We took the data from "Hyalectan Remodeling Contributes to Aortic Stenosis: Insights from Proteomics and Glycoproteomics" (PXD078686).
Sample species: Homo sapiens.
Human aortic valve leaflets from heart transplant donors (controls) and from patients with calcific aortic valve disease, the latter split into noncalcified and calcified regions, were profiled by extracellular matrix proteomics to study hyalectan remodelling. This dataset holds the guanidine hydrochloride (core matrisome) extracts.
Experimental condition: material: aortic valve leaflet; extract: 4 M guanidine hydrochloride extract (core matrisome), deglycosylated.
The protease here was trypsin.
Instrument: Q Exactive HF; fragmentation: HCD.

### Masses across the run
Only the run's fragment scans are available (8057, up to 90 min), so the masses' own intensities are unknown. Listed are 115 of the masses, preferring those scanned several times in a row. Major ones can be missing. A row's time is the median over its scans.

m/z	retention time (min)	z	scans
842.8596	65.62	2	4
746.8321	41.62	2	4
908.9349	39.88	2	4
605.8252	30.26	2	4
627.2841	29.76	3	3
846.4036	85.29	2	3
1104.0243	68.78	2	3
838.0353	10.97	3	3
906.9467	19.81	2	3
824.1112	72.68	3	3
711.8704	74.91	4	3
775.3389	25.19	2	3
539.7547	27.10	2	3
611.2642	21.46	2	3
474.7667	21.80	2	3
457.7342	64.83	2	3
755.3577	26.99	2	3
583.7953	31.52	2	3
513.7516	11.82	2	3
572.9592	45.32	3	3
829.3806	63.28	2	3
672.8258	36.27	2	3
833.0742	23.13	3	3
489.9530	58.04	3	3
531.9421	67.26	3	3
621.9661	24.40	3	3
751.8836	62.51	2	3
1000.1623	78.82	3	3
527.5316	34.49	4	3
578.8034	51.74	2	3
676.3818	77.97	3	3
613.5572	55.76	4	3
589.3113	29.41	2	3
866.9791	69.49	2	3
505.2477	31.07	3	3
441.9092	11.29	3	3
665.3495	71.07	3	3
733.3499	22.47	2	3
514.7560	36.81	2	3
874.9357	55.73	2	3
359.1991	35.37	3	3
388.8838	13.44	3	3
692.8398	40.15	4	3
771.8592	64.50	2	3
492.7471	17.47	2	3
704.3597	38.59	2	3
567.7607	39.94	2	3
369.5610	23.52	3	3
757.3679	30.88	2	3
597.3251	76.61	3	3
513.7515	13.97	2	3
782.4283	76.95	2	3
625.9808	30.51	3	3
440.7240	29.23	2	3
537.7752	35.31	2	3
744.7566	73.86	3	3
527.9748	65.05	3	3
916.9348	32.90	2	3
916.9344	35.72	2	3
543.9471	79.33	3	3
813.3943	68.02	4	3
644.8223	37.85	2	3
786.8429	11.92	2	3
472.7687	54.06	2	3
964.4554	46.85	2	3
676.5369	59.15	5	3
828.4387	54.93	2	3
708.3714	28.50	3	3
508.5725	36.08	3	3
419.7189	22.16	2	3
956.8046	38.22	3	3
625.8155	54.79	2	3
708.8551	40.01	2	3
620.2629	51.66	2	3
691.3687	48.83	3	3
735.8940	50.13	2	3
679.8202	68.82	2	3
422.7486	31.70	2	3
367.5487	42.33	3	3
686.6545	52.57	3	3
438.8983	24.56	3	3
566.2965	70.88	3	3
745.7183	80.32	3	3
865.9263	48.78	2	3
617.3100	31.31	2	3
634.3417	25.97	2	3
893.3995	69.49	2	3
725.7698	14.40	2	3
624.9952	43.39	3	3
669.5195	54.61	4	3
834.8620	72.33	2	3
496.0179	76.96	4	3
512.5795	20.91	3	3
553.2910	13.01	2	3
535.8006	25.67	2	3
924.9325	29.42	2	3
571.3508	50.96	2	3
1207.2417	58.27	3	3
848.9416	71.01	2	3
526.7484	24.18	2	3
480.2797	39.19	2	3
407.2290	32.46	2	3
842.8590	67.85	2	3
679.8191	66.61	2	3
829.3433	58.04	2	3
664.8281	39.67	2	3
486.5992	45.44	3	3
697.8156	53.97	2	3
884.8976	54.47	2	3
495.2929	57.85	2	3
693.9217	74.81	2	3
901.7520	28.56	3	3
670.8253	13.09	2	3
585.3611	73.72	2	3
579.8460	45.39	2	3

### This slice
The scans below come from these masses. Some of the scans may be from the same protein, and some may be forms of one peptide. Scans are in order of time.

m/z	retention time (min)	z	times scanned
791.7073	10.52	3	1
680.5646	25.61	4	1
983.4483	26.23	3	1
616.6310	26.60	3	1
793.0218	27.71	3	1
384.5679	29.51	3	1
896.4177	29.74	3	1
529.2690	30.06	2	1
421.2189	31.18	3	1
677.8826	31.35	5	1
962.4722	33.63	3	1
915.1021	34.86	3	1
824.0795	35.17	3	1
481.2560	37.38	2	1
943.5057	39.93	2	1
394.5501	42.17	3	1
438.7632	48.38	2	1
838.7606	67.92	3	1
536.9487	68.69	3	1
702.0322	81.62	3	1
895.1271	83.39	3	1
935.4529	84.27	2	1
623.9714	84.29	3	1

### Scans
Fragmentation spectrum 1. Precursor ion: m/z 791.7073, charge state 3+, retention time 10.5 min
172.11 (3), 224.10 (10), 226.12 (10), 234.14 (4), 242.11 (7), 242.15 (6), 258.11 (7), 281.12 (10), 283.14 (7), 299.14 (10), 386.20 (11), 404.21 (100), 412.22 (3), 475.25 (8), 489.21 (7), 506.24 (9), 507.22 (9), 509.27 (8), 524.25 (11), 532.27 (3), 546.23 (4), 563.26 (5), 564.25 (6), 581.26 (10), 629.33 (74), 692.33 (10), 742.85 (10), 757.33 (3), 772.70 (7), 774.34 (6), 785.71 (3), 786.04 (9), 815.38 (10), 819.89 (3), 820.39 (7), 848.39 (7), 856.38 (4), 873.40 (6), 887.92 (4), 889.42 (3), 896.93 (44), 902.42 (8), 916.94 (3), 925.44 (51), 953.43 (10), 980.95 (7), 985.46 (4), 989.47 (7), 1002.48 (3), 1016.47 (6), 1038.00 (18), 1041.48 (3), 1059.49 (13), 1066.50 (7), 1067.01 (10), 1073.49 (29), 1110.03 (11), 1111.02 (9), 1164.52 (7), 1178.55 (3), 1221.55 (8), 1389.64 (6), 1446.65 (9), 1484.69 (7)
Hits:
1. GPSGPQGPGGPP[Oxidation]GP[Oxidation]KGNSGEPGAP[Oxidation]GSK (0.75)
2. none of these (0.25)
Fragment ions: y_2 (234.14), y_4 (404.21), y_5 (475.25), y_6 (532.27), y_7 (629.33), y_9 (815.38), y_10 (902.42), y_11 (1016.47), y_12 (1073.49), y_16 (1484.69), y_16++ (742.85), y_18++ (819.89), y_19++ (848.39), y_20++ (896.93), y_21++ (925.44), y_22++ (989.47), y_23++ (1038.00), y_24++ (1066.50), y_25++ (1110.03), y_26+++ (772.70), b_3 (242.11), b_4 (299.14), b_6 (524.25), b_7 (581.26), b_11 (889.42), b_13 (1059.49), b_23++ (985.46), y_4-H2O (386.20), y_20-H2O++ (887.92), y_21-NH3++ (916.94), y_22-NH3++ (980.95), b_3-H2O (224.10), b_4-H2O (281.12), b_6-H2O (506.24), b_6-NH3 (507.22), b_7-H2O (563.26), b_7-NH3 (564.25), b_10-H2O (774.34), b_13-H2O (1041.48), parent-H2O+++ (785.71), parent-NH3+++ (786.04), internal PQ (226.12), internal P[Oxidation]K (242.15), internal P[Oxidation]GS (258.11), internal GPQ (283.14), internal P[Oxidation]GP[Oxidation]K (412.22), internal PP[Oxidation]GP[Oxidation]K (509.27), y_24++ isotope (1067.01)

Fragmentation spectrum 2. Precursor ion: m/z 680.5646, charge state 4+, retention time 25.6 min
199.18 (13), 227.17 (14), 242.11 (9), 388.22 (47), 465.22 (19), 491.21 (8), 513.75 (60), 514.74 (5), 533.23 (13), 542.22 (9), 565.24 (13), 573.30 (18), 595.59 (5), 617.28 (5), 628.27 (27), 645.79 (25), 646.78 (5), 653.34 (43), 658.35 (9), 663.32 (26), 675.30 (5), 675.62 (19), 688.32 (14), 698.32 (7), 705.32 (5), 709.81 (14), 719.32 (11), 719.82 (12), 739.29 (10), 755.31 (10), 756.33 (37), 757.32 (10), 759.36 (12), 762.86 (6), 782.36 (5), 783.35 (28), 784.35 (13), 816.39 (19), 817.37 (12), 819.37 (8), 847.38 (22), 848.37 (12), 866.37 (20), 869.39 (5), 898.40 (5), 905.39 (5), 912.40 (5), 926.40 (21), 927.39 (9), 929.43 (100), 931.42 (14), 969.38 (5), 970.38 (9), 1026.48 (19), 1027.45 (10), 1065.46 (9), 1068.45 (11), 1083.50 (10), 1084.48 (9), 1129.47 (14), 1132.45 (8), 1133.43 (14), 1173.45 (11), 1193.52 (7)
Hits:
1. GAP[Oxidation]GDRGEP[Oxidation]GPP[Oxidation]GPAGFAGPP[Oxidation]GADGQP[Oxidation]GAK (0.70)
2. none of these (0.30)
Fragment ions: y_4 (388.22), y_6 (573.30), y_7 (688.32), y_8 (759.36), y_9 (816.39), y_10 (929.43), y_10++ (465.22), y_11 (1026.48), y_11++ (513.75), y_12 (1083.50), b_3 (242.11), b_8 (756.33), b_9 (869.39), b_10 (926.40), b_13 (1193.52), b_14++ (645.79), b_16++ (709.81), b_17++ (783.35), b_19++ (847.38), y_10-NH3 (912.40), b_8-NH3 (739.29), b_24-NH3++ (1065.46), a_10 (898.40), internal P[Oxidation]GDRGE (628.27)

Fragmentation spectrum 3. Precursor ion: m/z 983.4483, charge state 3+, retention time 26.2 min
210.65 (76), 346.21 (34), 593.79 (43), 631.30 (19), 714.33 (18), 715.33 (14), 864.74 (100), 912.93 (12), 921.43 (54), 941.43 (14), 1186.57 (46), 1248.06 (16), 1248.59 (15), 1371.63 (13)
Hits:
1. GEP[Oxidation]GPP[Oxidation]GPAGFAGPP[Oxidation]GADGQP[Oxidation]GAKGEP[Oxidation]GDAGAK (0.30)
2. none of these (0.70)
Fragment ions: y_4 (346.21), y_7 (631.30), y_13 (1186.57), y_13++ (593.79), y_15 (1371.63), y_20++ (912.93), y_21++ (941.43), y_28++ (1248.06), y_31+++ (921.43)

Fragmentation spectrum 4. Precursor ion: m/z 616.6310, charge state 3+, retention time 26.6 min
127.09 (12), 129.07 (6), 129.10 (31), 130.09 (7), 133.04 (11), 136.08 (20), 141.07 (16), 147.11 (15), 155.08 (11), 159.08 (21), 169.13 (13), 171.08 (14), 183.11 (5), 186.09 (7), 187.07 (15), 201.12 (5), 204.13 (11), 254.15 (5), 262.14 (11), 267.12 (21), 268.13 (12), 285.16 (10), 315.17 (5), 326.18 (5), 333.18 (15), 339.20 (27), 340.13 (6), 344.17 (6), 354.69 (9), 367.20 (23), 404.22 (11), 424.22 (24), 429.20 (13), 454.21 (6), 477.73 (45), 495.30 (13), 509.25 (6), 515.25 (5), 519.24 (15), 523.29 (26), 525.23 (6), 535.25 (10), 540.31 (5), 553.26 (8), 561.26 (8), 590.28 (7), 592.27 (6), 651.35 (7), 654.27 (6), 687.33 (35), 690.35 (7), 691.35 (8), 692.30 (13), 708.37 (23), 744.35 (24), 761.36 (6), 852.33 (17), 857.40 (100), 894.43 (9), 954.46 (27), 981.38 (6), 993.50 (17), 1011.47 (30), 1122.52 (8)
Hits:
1. GEP[Oxidation]GPVGVQGPP[Oxidation]GPAGEEGK (0.70)
2. GEPGP[Oxidation]VGVQGPP[Oxidation]GPAGEEGK (0.05)
3. none of these (0.25)
Fragment ions (first sequence): y_1 (147.11), y_2 (204.13), y_3 (333.18), y_5 (519.24), y_6 (590.28), y_7 (687.33), y_7++ (344.17), y_8 (744.35), y_9 (857.40), y_9++ (429.20), y_10 (954.46), y_10++ (477.73), y_11 (1011.47), b_2 (187.07), b_6 (553.26), b_10 (894.43), y_1-H2O (129.10), y_1-NH3 (130.09), y_3-H2O (315.17), y_12-H2O++ (561.26), b_6-H2O (535.25), b_7-H2O (592.27), b_8-H2O (691.35), a_2 (159.08), internal GP-CO (127.09), internal AG (129.07), internal GP (155.08), internal P[Oxidation]G (171.08), internal QG (186.09), internal GPV (254.15), internal P[Oxidation]GP (268.13), internal GVQ (285.16), internal P[Oxidation]GPV (367.20), internal P[Oxidation]GPVG (424.22), internal P[Oxidation]GPVGV (523.29), internal P[Oxidation]GPAGE (525.23)

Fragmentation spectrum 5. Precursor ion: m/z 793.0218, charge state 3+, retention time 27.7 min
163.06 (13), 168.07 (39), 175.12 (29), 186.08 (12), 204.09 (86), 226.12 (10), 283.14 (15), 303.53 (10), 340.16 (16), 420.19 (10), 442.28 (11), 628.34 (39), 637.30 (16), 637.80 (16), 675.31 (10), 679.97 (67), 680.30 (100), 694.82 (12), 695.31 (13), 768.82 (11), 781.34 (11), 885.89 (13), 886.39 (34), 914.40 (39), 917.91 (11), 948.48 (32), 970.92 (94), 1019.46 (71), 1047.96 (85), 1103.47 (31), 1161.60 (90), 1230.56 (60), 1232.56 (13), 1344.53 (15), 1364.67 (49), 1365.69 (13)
Hits:
1. GPQGPP[Oxidation]GPP[Oxidation]GDDGMRGEDGEIGPR (0.35)
2. none of these (0.65)
Fragment ions: y_1 (175.12), y_4 (442.28), y_6 (628.34), y_12++ (637.30), y_13++ (694.82), y_17++ (885.89), y_18++ (914.40), y_19++ (970.92), y_20++ (1019.46), y_21++ (1047.96), b_3 (283.14), b_4 (340.16), y_22-NH3++ (1103.47), b_5-NH3 (420.19), internal PQ (226.12)

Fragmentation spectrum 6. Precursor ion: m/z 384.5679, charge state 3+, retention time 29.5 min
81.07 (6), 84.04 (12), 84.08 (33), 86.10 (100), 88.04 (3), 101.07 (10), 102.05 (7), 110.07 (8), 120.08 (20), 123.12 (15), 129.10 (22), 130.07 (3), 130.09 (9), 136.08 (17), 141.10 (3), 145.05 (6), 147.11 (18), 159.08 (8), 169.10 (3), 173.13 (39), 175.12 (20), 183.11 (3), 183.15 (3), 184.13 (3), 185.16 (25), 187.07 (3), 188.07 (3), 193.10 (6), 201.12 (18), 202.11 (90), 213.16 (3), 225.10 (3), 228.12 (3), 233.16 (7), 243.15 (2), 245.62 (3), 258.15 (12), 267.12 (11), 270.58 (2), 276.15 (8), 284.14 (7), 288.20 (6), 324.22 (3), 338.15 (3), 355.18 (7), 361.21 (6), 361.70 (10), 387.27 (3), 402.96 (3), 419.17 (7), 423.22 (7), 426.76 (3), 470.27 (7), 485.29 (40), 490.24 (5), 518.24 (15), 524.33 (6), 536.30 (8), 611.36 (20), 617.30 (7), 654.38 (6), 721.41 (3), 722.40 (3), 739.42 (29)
Hits:
1. VLSIQSHVIR (0.99)
Fragment ions: y_1 (175.12), y_2 (288.20), y_3 (387.27), y_4 (524.33), y_5 (611.36), y_6 (739.42), y_7++ (426.76), y_8++ (470.27), b_2 (213.16), y_6-H2O (721.41), y_6-NH3 (722.40), y_6-H2O++ (361.21), y_6-NH3++ (361.70), a_2 (185.16), Imm-Q-NH3 (84.04), Imm-L/I (86.10), Imm-Q (101.07), Imm-H (110.07)
Likely also present: M[Oxidation]RDVVLFEK, charge 3, m/z 384.87; its peaks: y_1 (147.11), y_2 (276.15), b_3 (419.17), y_3 (423.22), b_4 (518.24), b_5 (617.30)

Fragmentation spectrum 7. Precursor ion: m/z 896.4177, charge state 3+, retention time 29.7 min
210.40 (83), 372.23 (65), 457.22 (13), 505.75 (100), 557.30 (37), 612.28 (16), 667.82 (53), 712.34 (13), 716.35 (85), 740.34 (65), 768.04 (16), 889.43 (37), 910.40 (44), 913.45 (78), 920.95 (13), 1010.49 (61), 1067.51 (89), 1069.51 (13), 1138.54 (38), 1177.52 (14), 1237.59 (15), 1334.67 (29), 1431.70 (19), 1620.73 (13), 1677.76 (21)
Hits:
1. GAPGDRGEP[Oxidation]GPP[Oxidation]GPAGFAGPP[Oxidation]GADGQPGAK (0.35)
2. none of these (0.65)
Fragment ions: y_4 (372.23), y_6 (557.30), y_10 (913.45), y_10++ (457.22), y_11 (1010.49), y_11++ (505.75), y_12 (1067.51), y_13 (1138.54), y_20++ (889.43), b_8 (740.34), b_10 (910.40), b_13 (1177.52), b_18 (1620.73), b_19 (1677.76), a_8 (712.34), internal PGDRGE (612.28)

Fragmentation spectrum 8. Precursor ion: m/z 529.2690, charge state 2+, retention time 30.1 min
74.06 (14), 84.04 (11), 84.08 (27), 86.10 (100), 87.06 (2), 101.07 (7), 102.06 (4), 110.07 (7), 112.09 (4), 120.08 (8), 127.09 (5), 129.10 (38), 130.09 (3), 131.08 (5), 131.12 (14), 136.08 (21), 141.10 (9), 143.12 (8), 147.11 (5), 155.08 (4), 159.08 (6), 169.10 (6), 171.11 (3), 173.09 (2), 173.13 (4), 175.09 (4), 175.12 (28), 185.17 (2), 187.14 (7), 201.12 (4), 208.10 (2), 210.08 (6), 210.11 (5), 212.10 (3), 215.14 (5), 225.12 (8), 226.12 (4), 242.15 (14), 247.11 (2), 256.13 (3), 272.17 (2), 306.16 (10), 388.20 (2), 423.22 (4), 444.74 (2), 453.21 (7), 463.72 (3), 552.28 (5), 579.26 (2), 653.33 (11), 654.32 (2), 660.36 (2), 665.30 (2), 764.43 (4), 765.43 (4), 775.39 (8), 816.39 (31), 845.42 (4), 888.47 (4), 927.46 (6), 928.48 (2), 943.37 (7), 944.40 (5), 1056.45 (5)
Hits:
1. IQYTVYDR (0.99)
Fragment ions: y_1 (175.12), y_3 (453.21), y_4 (552.28), y_5 (653.33), y_6 (816.39), b_2 (242.15), y_7-H2O++ (463.72), b_2-NH3 (225.12), internal TV-CO (173.13), internal TV (201.12), Imm-T (74.06), Imm-Q-NH3 (84.04), Imm-L/I (86.10), Imm-Q (101.07), Imm-R-NH3 (112.09), Imm-Y (136.08)

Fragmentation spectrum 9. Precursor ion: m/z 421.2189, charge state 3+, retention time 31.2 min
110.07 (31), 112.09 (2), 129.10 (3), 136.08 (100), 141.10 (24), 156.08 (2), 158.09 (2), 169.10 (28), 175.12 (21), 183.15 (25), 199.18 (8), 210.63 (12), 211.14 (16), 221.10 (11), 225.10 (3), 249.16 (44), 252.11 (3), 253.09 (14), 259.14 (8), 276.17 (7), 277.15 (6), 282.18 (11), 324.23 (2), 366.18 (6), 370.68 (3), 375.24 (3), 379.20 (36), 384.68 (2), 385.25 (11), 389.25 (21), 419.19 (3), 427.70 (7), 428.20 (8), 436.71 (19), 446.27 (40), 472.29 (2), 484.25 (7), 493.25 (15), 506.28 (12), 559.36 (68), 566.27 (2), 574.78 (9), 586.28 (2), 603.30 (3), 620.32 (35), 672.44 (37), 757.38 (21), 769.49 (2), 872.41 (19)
Hits:
1. LYLSYFNWR (0.40)
2. none of these (0.60)
Fragment ions: y_1 (175.12), y_6 (872.41), y_6++ (436.71), y_7++ (493.25), y_8++ (574.78), b_2 (277.15), y_1-NH3 (158.09), y_5-NH3++ (384.68), y_6-H2O++ (427.70), y_6-NH3++ (428.20), y_7-H2O++ (484.25), y_8-NH3++ (566.27), b_2-H2O (259.14), a_2 (249.16), Imm-R-NH3 (112.09), Imm-Y (136.08)
Likely also present: APIIAVTR, charge 2, m/z 420.77; its peaks: b_2 (169.10), y_2 (276.17), b_3 (282.18), y_3 (375.24), y_4 (446.27), y_5 (559.36), y_6 (672.44)

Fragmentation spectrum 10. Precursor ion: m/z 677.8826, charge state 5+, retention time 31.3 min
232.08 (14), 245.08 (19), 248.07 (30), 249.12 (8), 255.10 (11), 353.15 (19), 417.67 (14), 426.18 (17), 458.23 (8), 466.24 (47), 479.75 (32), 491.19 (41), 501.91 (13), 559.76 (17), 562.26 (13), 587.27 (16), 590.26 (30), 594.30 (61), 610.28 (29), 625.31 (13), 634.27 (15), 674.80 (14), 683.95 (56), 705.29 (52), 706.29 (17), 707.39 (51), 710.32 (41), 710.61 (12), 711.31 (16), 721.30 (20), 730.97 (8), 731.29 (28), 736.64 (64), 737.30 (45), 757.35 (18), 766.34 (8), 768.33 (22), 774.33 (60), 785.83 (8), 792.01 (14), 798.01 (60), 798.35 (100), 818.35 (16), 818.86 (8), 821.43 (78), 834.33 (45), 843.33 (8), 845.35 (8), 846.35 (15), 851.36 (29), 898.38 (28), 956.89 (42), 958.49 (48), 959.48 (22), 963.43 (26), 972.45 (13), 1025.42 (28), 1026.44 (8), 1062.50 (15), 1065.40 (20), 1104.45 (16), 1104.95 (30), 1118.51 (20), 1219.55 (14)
Hits:
1. SC[Carbamidomethyl]KDVDEC[Carbamidomethyl]ALGTHN[Deamidated]C[Carbamidomethyl]SEAETC[Carbamidomethyl]HNIQGSFR selected as M+2 (0.65)
2. SC[Carbamidomethyl]KDVDEC[Carbamidomethyl]ALGTHNC[Carbamidomethyl]SEAETC[Carbamidomethyl]HNIQGSFR selected as M+3 (0.25)
Fragment ions (first sequence): y_4 (466.24), y_5 (594.30), y_6 (707.39), y_7 (821.43), y_8 (958.49), y_8++ (479.75), y_9 (1118.51), y_9++ (559.76), y_10 (1219.55), y_10++ (610.28), y_11++ (674.80), y_12++ (710.32), y_14++ (818.35), y_15++ (898.38), b_2 (248.07), b_4 (491.19), b_5 (590.26), b_6 (705.29), b_6++ (353.15), b_7 (834.33), b_7++ (417.67), b_9 (1065.40), b_13++ (737.30), y_13-NH3++ (766.34), b_14-H2O++ (785.83), internal C[Carbamidomethyl]A (232.08), internal DE (245.08), internal KDVD (458.23)

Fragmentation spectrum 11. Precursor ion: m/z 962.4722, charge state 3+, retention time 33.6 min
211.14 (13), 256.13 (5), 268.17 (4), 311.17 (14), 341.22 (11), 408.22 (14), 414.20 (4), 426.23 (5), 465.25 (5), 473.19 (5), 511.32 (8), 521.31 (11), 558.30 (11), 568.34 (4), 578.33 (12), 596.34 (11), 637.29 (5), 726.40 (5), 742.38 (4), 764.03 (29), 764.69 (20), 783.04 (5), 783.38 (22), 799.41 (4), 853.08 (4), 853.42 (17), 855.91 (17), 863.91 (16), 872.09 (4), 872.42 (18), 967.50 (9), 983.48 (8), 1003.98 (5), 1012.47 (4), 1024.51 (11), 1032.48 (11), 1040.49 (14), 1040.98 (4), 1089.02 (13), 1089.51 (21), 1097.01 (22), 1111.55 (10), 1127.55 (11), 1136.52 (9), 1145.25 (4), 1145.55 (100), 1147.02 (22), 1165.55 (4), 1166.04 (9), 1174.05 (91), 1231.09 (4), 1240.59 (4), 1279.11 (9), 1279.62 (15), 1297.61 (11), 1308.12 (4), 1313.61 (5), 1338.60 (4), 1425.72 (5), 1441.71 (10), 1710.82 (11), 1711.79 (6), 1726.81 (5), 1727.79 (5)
Hits:
1. GLTGPIGP[Oxidation]P[Oxidation]GPAGAP[Oxidation]GDKGESGPSGPAGPTGAR (0.50)
2. GLTGPIGPP[Oxidation]GP[Oxidation]AGAP[Oxidation]GDKGESGPSGPAGPTGAR (0.20)
3. none of these (0.30)
Fragment ions (first sequence): y_6 (558.30), y_8 (726.40), y_11 (967.50), y_12 (1024.51), y_13 (1111.55), y_14 (1240.59), y_15 (1297.61), y_16 (1425.72), y_19 (1710.82), y_19++ (855.91), y_23++ (1003.98), y_24++ (1032.48), y_25++ (1089.02), y_26++ (1145.55), y_27++ (1174.05), y_29++ (1279.11), y_30+++ (872.09), b_5 (426.23), b_7 (596.34), y_10-NH3 (853.42), y_15-H2O (1279.62), y_26-H2O++ (1136.52), y_27-NH3++ (1165.55), b_4-H2O (311.17), b_5-H2O (408.22), b_6-H2O (521.31), b_7-H2O (578.33), a_7 (568.34), internal TGP (256.13), internal GPI (268.17), y_25++ isotope (1089.51), y_27-NH3++ isotope (1166.04)

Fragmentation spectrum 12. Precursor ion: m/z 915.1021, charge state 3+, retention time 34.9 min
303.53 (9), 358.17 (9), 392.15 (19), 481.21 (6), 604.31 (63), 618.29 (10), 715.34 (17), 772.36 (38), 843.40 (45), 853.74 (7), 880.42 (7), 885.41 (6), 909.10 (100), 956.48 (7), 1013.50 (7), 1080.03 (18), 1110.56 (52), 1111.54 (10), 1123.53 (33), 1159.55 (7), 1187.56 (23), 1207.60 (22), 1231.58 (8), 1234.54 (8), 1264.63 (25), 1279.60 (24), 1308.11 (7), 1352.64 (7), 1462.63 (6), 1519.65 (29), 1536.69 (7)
Hits:
1. QGPSGASGERGPP[Oxidation]GPMGPPGLAGPP[Oxidation]GESGR (0.65)
2. none of these (0.35)
Fragment ions: y_6 (618.29), y_7 (715.34), y_7++ (358.17), y_8 (772.36), y_9 (843.40), y_10 (956.48), y_11 (1013.50), y_12 (1110.56), y_13 (1207.60), y_13++ (604.31), y_14 (1264.63), y_19++ (880.42), y_23++ (1080.03), y_24++ (1123.53), y_26++ (1187.56), y_28++ (1279.60), y_29++ (1308.11), b_17 (1536.69), b_6-NH3 (481.21), b_14-NH3 (1234.54), b_16-NH3 (1462.63), b_17-NH3 (1519.65), b_20-H2O++ (885.41), parent-H2O+++ (909.10)

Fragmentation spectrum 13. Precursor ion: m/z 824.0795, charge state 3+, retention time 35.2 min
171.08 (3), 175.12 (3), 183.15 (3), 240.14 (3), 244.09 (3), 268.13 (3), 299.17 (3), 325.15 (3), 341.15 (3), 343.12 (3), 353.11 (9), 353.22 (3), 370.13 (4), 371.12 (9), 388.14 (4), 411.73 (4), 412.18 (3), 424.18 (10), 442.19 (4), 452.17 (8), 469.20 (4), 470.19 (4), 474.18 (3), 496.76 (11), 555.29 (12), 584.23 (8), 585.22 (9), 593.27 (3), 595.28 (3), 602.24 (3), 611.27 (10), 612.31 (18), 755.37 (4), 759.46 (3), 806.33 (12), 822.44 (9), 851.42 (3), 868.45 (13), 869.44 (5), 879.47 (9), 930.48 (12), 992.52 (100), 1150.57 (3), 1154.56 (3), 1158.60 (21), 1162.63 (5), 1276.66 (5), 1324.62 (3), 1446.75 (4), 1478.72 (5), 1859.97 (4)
Hits:
1. GP[Oxidation]PGSAGAP[Oxidation]GKDGLNGLP[Oxidation]GPIGP[Oxidation]P[Oxidation]GPR (0.20)
2. GP[Oxidation]PGSAGAP[Oxidation]GKDGLNGLP[Oxidation]GPIGPP[Oxidation]GP[Oxidation]R (0.20)
3. GPP[Oxidation]GSAGAP[Oxidation]GKDGLNGLP[Oxidation]GPIGP[Oxidation]P[Oxidation]GPR (0.15)
4. GPP[Oxidation]GSAGAP[Oxidation]GKDGLNGLP[Oxidation]GPIGPP[Oxidation]GP[Oxidation]R (0.15)
5. none of these (0.30)
Fragment ions (first sequence): y_1 (175.12), y_5 (555.29), y_6 (612.31), y_8 (822.44), y_8++ (411.73), y_9 (879.47), y_10 (992.52), y_10++ (496.76), y_12 (1162.63), y_13 (1276.66), y_15 (1446.75), y_19 (1859.97), y_19++ (930.48), y_25++ (1150.57), b_2 (171.08), b_3 (268.13), b_4 (325.15), b_5 (412.18), b_8 (611.27), b_17 (1478.72), y_6-NH3 (595.28), b_8-H2O (593.27), a_3 (240.14), internal P[Oxidation]GK (299.17), internal GP[Oxidation]P[Oxidation]G (341.15)

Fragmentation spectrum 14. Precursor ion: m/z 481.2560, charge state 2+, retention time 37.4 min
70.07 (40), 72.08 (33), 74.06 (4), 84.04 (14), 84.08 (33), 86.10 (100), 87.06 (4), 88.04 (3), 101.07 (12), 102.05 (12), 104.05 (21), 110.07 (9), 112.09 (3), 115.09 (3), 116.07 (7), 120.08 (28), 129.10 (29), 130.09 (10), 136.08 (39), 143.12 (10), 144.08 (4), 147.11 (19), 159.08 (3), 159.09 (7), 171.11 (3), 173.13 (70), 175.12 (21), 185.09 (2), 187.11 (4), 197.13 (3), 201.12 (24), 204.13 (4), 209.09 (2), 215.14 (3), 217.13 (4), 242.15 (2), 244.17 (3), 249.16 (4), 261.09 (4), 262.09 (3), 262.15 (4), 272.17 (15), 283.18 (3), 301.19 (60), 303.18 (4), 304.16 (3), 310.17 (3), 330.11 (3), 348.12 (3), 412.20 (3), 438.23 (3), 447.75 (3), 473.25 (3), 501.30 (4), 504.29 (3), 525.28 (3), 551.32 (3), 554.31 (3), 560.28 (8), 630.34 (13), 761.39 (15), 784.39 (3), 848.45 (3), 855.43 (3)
Hits:
1. SLMESLPGK (0.99)
Fragment ions: y_1 (147.11), y_2 (204.13), y_3 (301.19), y_5 (501.30), y_6 (630.34), y_7 (761.39), b_2 (201.12), y_1-H2O (129.10), y_1-NH3 (130.09), y_2-NH3 (187.11), y_3-H2O (283.18), y_5-H2O++ (242.15), a_2 (173.13), internal ME (261.09), internal MES-H2O (330.11), internal MES (348.12), Imm-P (70.07), Imm-E-H2O (84.04), Imm-K-NH3 (84.08), Imm-L/I (86.10), Imm-E (102.05), Imm-M (104.05)

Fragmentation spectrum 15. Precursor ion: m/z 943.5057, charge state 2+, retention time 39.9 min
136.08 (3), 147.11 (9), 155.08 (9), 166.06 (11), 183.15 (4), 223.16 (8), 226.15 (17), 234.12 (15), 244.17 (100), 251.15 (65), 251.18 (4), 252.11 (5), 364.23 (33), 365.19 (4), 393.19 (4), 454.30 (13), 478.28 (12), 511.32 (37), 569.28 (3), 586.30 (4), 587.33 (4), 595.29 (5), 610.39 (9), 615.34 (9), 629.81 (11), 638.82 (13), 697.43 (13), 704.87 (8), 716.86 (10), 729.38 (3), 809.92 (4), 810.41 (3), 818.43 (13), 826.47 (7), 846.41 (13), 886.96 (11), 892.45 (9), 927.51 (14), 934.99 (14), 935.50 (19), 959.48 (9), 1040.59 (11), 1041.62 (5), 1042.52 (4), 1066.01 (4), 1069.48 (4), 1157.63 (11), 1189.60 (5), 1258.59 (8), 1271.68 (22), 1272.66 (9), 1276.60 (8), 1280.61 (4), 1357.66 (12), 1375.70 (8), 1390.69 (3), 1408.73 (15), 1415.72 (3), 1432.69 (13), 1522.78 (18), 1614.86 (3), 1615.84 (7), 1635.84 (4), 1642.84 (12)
Hits:
1. RC[Carbamidomethyl]RLTPLPHEDGPLPK (0.90)
Fragment ions: y_1 (147.11), y_2 (244.17), y_4 (454.30), y_5 (511.32), y_8 (892.45), b_11 (1375.70), b_12 (1432.69), b_12++ (716.86), b_14 (1642.84), y_2-H2O (226.15), b_11-H2O (1357.66), a_14 (1614.86), parent-NH3++ (934.99), parent-NH3++ isotope (935.50)

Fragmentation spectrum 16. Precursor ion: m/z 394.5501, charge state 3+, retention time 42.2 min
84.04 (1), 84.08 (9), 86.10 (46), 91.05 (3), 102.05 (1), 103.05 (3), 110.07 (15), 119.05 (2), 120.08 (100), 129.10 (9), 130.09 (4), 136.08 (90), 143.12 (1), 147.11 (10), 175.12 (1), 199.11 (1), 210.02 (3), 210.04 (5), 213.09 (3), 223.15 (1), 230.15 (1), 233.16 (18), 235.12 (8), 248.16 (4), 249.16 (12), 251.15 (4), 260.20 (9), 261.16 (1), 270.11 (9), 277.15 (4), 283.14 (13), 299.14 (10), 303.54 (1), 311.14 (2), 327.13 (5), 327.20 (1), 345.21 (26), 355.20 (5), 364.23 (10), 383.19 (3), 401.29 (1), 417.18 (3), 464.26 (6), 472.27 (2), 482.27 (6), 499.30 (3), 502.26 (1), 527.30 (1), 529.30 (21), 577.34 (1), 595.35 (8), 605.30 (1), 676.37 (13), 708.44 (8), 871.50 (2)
Hits:
1. FYYLIHPTK (0.99)
Fragment ions: y_1 (147.11), y_2 (248.16), y_3 (345.21), y_4 (482.27), y_5 (595.35), y_6 (708.44), y_7 (871.50), b_2 (311.14), y_1-H2O (129.10), y_1-NH3 (130.09), y_2-H2O (230.15), y_3-H2O (327.20), y_4-H2O (464.26), a_2 (283.14), internal PT (199.11), internal IH-CO (223.15), internal HP (235.12), internal YL-CO (249.16), internal IH (251.15), internal YL (277.15), internal YY-CO (299.14), internal YY (327.13), internal LIH (364.23), internal YLIH (527.30), Imm-K-NH3 (84.08), Imm-L/I (86.10), Imm-H (110.07), Imm-F (120.08), Imm-Y (136.08)

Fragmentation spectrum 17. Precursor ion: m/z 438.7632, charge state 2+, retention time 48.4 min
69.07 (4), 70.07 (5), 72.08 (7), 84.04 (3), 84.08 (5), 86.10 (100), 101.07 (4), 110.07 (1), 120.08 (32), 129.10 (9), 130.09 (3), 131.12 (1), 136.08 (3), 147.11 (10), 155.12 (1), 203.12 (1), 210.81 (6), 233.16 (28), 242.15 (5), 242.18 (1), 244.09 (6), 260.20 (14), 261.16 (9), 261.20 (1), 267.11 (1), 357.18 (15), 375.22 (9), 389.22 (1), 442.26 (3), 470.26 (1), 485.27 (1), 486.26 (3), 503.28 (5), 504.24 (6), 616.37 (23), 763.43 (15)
Hits:
1. IFLQDIK (0.99)
Fragment ions: y_1 (147.11), y_2 (260.20), y_3 (375.22), y_4 (503.28), y_5 (616.37), y_6 (763.43), b_2 (261.16), y_1-H2O (129.10), y_1-NH3 (130.09), y_2-H2O (242.18), y_4-NH3 (486.26), b_4-NH3 (485.27), a_2 (233.16), internal LQ (242.15), internal QD (244.09), internal LQD (357.18), internal FLQ (389.22), internal LQDI (470.26), internal FLQD (504.24), Imm-Q-NH3 (84.04), Imm-K-NH3 (84.08), Imm-L/I (86.10), Imm-Q (101.07), Imm-F (120.08)

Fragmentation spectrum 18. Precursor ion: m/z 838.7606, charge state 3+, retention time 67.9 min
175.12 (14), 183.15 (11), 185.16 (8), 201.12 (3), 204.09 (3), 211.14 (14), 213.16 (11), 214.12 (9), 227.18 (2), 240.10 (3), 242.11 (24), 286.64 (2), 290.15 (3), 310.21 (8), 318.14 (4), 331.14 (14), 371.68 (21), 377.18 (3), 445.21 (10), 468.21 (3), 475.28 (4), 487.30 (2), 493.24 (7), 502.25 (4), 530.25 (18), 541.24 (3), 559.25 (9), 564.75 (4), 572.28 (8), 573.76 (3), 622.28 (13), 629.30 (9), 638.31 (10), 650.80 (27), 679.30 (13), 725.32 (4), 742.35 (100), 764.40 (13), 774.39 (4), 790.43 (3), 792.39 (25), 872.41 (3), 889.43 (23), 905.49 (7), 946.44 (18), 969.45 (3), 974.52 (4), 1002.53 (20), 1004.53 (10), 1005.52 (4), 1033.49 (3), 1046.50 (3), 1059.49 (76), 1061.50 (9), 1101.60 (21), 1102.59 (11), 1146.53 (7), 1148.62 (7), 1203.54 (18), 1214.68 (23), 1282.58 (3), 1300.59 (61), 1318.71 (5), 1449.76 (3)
Hits:
1. IVPLPGPP[Oxidation]GAEGLPGSP[Oxidation]GFP[Oxidation]GPQGDR (0.55)
2. IVPLP[Oxidation]GPPGAEGLPGSP[Oxidation]GFP[Oxidation]GPQGDR (0.15)
3. none of these (0.30)
Fragment ions (first sequence): y_1 (175.12), y_2 (290.15), y_5 (572.28), y_5++ (286.64), y_6 (629.30), y_7 (742.35), y_7++ (371.68), y_8++ (445.21), y_9 (946.44), y_10 (1059.49), y_10++ (530.25), y_11 (1146.53), y_11++ (573.76), y_12 (1203.54), y_13 (1300.59), y_13++ (650.80), y_20++ (969.45), y_22++ (1046.50), b_2 (213.16), b_3 (310.21), b_12 (1101.60), b_13 (1214.68), y_7-NH3 (725.32), y_11-H2O++ (564.75), y_13-H2O (1282.58), a_2 (185.16), internal PL-CO (183.15), internal PL (211.14), internal P[Oxidation]GA (242.11), internal P[Oxidation]GF (318.14), internal PP[Oxidation]GAE (468.21), internal PGPP[Oxidation]GA (493.24), internal PGSP[Oxidation]GF (559.25)

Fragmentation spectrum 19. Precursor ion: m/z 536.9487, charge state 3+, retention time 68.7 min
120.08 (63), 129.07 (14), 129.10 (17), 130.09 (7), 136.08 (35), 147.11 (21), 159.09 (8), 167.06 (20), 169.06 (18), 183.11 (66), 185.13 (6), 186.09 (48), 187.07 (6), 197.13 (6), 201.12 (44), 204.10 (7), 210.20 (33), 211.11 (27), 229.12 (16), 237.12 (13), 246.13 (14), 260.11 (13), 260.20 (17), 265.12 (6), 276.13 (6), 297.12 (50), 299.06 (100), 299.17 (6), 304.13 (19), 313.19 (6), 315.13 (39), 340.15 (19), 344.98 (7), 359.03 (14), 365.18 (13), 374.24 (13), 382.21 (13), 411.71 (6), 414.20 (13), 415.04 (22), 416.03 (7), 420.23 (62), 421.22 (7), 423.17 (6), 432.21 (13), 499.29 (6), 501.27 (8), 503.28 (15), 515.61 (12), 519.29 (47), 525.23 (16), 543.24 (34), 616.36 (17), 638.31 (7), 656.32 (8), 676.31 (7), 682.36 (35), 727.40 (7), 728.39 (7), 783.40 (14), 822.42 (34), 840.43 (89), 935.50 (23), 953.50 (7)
Hits:
1. EVEGQILGTYVC[Carbamidomethyl]IK (0.99)
Fragment ions: y_1 (147.11), y_2 (260.20), y_3 (420.23), y_4 (519.29), y_5 (682.36), y_6 (783.40), y_7 (840.43), y_8 (953.50), b_2 (229.12), b_5 (543.24), b_6 (656.32), y_1-H2O (129.10), y_1-NH3 (130.09), y_7-H2O (822.42), y_7-H2O++ (411.71), y_8-H2O (935.50), b_2-H2O (211.11), b_3-H2O (340.15), b_5-H2O (525.23), b_6-H2O (638.31), a_2 (201.12), internal EG-H2O (169.06), internal GQ (186.09), internal EG (187.07), internal TY-CO (237.12), internal VC[Carbamidomethyl] (260.11), internal TY (265.12), internal EGQ-H2O (297.12), internal GQI (299.17), internal EGQ (315.13), internal VEGQ (414.20), internal YVC[Carbamidomethyl] (423.17), Imm-Y (136.08)
Likely also present: IAQWQSFQLEGGLK, charge 3, m/z 535.62; its peaks: b_2 (185.13), b_3 (313.19), y_4 (374.24), y_5 (503.28), y_6 (616.36)

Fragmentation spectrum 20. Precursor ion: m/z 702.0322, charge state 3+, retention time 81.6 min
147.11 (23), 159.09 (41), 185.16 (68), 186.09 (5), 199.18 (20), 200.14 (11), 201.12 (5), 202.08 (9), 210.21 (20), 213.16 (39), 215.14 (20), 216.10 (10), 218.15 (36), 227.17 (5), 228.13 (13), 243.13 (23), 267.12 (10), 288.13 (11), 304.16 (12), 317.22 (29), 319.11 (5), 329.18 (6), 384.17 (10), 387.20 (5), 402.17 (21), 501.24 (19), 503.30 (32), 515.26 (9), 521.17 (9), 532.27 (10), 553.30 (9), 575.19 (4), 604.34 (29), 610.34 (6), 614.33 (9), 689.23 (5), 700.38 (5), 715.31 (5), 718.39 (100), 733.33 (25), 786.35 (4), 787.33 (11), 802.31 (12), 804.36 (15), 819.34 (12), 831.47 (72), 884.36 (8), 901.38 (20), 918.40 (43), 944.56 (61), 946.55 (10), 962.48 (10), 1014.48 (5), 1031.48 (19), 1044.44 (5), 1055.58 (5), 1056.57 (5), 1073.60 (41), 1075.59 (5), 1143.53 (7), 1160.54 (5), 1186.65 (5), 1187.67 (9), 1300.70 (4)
Hits:
1. VLSN[Deamidated]NSDANLELINTWVAK selected as M+2 (0.35)
2. VLSNN[Deamidated]SDANLELINTWVAK selected as M+2 (0.30)
3. VLSNNSDAN[Deamidated]LELINTWVAK selected as M+2 (0.20)
4. none of these (0.15)
Fragment ions (first sequence): y_1 (147.11), y_2 (218.15), y_3 (317.22), y_4 (503.30), y_5 (604.34), y_6 (718.39), y_7 (831.47), y_8 (944.56), y_9 (1073.60), b_2 (213.16), y_2-H2O (200.14), y_2-NH3 (201.12), y_6-H2O (700.38), y_9-H2O (1055.58), y_9-NH3 (1056.57), a_2 (185.16), internal AN (186.09), internal LI-CO (199.18), internal NS (202.08), internal LE-CO (215.14), internal NT (216.10), internal LI (227.17), internal NL (228.13), internal LE (243.13), internal TW (288.13), internal INT (329.18), internal NTW-H2O (384.17), internal TWV (387.20), internal NTW (402.17), internal NTWV (501.24), internal INTW (515.26), Imm-W (159.09)

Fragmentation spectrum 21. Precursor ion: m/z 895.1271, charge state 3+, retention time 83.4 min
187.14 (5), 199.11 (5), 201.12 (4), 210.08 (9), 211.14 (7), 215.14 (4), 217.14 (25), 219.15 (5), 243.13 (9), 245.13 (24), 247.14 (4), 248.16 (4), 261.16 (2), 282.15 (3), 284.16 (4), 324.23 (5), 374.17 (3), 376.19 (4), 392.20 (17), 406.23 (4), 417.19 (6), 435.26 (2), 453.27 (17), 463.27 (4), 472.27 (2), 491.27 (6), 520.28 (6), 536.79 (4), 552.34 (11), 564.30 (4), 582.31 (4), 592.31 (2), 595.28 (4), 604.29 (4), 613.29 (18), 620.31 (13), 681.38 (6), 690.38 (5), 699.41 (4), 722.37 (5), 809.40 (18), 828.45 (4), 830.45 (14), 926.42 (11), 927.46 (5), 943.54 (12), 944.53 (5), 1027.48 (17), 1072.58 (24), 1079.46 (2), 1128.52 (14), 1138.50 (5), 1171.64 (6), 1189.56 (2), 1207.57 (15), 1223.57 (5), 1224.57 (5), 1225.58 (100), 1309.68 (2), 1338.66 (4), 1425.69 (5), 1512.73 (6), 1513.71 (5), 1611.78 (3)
Hits:
1. MLFVEPILEVSSLPTTN[Deamidated]STTNSATK selected as M+2 (0.90)
Fragment ions: y_2 (248.16), y_4 (406.23), y_5 (520.28), y_7 (722.37), y_8 (809.40), y_12 (1223.57), b_2 (245.13), b_3 (392.20), b_4 (491.27), b_5 (620.31), b_7 (830.45), b_8 (943.54), b_9 (1072.58), b_10 (1171.64), y_6-NH3 (604.29), a_2 (217.14), internal PIL (324.23), internal FVE (376.19), internal EPIL (453.27), internal PILEV (552.34), y_12 isotope (1224.57), y_12 2nd isotope (1225.58)

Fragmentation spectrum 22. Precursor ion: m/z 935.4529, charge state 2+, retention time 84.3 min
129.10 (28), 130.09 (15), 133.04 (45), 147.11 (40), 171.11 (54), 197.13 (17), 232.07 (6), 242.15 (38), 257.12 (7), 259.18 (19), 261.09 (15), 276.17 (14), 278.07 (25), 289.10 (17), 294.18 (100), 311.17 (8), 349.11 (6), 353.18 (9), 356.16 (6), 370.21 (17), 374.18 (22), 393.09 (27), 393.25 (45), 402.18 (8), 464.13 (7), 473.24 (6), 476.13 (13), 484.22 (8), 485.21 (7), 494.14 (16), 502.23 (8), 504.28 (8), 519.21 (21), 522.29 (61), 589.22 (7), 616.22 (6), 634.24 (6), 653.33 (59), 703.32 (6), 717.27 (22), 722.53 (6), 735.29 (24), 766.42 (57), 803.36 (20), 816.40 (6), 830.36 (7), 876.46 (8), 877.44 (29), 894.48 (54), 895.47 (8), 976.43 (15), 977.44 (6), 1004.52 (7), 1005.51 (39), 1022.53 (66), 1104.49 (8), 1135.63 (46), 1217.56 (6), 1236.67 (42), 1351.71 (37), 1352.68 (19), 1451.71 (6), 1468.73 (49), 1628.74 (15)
Hits:
1. LGAC[Carbamidomethyl]N[Deamidated]DTLQQLMEVFK selected as M+2 (0.80)
2. LGAC[Carbamidomethyl]NDTLQQLMEVFK selected as M+3 (0.10)
Fragment ions (first sequence): y_1 (147.11), y_2 (294.18), y_3 (393.25), y_4 (522.29), y_5 (653.33), y_6 (766.42), y_7 (894.48), y_8 (1022.53), y_10 (1236.67), b_2 (171.11), b_3 (242.15), b_4 (402.18), y_1-H2O (129.10), y_1-NH3 (130.09), y_2-H2O (276.17), y_4-H2O (504.28), y_7-H2O (876.46), y_7-NH3 (877.44), y_8-H2O (1004.52), y_8-NH3 (1005.51), internal AC[Carbamidomethyl] (232.07), internal QQ (257.12), internal ME (261.09), internal GAC[Carbamidomethyl] (289.10), internal LQQ (370.21), internal QLME (502.23), Imm-C(cam) (133.04)

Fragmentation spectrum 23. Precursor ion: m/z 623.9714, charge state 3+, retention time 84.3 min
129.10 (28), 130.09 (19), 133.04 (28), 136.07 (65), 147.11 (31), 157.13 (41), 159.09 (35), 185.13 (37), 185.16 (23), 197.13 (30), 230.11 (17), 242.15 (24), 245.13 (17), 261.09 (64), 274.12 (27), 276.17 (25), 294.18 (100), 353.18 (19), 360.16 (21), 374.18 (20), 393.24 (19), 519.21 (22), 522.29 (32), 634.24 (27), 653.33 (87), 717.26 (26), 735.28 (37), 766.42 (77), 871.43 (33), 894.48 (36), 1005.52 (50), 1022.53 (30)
Hits:
1. LGAC[Carbamidomethyl]N[Deamidated]DTLQQLMEVFK selected as M+2 (0.80)
2. LGAC[Carbamidomethyl]NDTLQQLMEVFK selected as M+3 (0.10)
Fragment ions (first sequence): y_1 (147.11), y_2 (294.18), y_3 (393.24), y_3++ (197.13), y_4 (522.29), y_5 (653.33), y_6 (766.42), y_7 (894.48), y_8 (1022.53), b_3 (242.15), y_1-H2O (129.10), y_1-NH3 (130.09), y_2-H2O (276.17), y_8-NH3 (1005.52), internal LM (245.13), internal ME (261.09), internal MEV (360.16), Imm-C(cam) (133.04)

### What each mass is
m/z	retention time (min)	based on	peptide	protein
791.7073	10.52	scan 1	GPSGPQGPGGPP[Oxidation]GP[Oxidation]KGNSGEPGAP[Oxidation]GSK (uncertain)	COL1A1, if the peptide is right
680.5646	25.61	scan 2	GAP[Oxidation]GDRGEP[Oxidation]GPP[Oxidation]GPAGFAGPP[Oxidation]GADGQP[Oxidation]GAK (uncertain)	COL1A1, if the peptide is right
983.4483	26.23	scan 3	GEP[Oxidation]GPP[Oxidation]GPAGFAGPP[Oxidation]GADGQP[Oxidation]GAKGEP[Oxidation]GDAGAK (only a guess)	COL1A1, if the peptide is right
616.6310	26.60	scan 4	GEP[Oxidation]GPVGVQGPP[Oxidation]GPAGEEGK (uncertain)	COL1A1, if the peptide is right
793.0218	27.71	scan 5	GPQGPP[Oxidation]GPP[Oxidation]GDDGMRGEDGEIGPR (only a guess)	COL11A1, if the peptide is right
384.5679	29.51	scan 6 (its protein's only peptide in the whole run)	VLSIQSHVIR	PDXK (rests on one peptide)
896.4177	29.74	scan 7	GAPGDRGEP[Oxidation]GPP[Oxidation]GPAGFAGPP[Oxidation]GADGQPGAK (only a guess)	COL1A1, if the peptide is right
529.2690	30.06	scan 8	IQYTVYDR	SRPX
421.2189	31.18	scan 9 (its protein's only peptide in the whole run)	LYLSYFNWR (only a guess)	FUT9, if the peptide is right (rests on one peptide)
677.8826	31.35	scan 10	SC[Carbamidomethyl]KDVDEC[Carbamidomethyl]ALGTHN[Deamidated]C[Carbamidomethyl]SEAETC[Carbamidomethyl]HNIQGSFR selected as M+2 (uncertain)	FBLN2
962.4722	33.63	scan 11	GLTGPIGP[Oxidation]P[Oxidation]GPAGAP[Oxidation]GDKGESGPSGPAGPTGAR (only a guess)	COL1A1, if the peptide is right
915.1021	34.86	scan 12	QGPSGASGERGPP[Oxidation]GPMGPPGLAGPP[Oxidation]GESGR (uncertain)	COL1A1, if the peptide is right
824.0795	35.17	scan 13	GP[Oxidation]PGSAGAP[Oxidation]GKDGLNGLP[Oxidation]GPIGP[Oxidation]P[Oxidation]GPR (only a guess)	COL1A1, if the peptide is right
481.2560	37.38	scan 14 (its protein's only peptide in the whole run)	SLMESLPGK	TNFRSF11B (rests on one peptide)
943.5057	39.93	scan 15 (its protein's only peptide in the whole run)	RC[Carbamidomethyl]RLTPLPHEDGPLPK	FREM3 (rests on one peptide)
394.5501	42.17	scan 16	FYYLIHPTK	HAPLN1
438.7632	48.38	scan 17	IFLQDIK	FTH1
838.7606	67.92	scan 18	IVPLPGPP[Oxidation]GAEGLPGSP[Oxidation]GFP[Oxidation]GPQGDR (uncertain)	COL4A1, if the peptide is right
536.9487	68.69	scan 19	EVEGQILGTYVC[Carbamidomethyl]IK	C4BPB
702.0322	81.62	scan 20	VLSN[Deamidated]NSDANLELINTWVAK selected as M+2 (uncertain)	SERPING1
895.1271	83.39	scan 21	MLFVEPILEVSSLPTTN[Deamidated]STTNSATK selected as M+2	SERPING1
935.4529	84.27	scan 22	LGAC[Carbamidomethyl]N[Deamidated]DTLQQLMEVFK selected as M+2 (uncertain)	SERPINC1
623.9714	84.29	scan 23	LGAC[Carbamidomethyl]N[Deamidated]DTLQQLMEVFK selected as M+2 (uncertain)	SERPINC1

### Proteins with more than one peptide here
- Scans 20 and 21: 2 peptides of Plasma protease C1 inhibitor (SERPING1, P05155). These scans cover residues 53-77 and 250-268 of its 500 residues.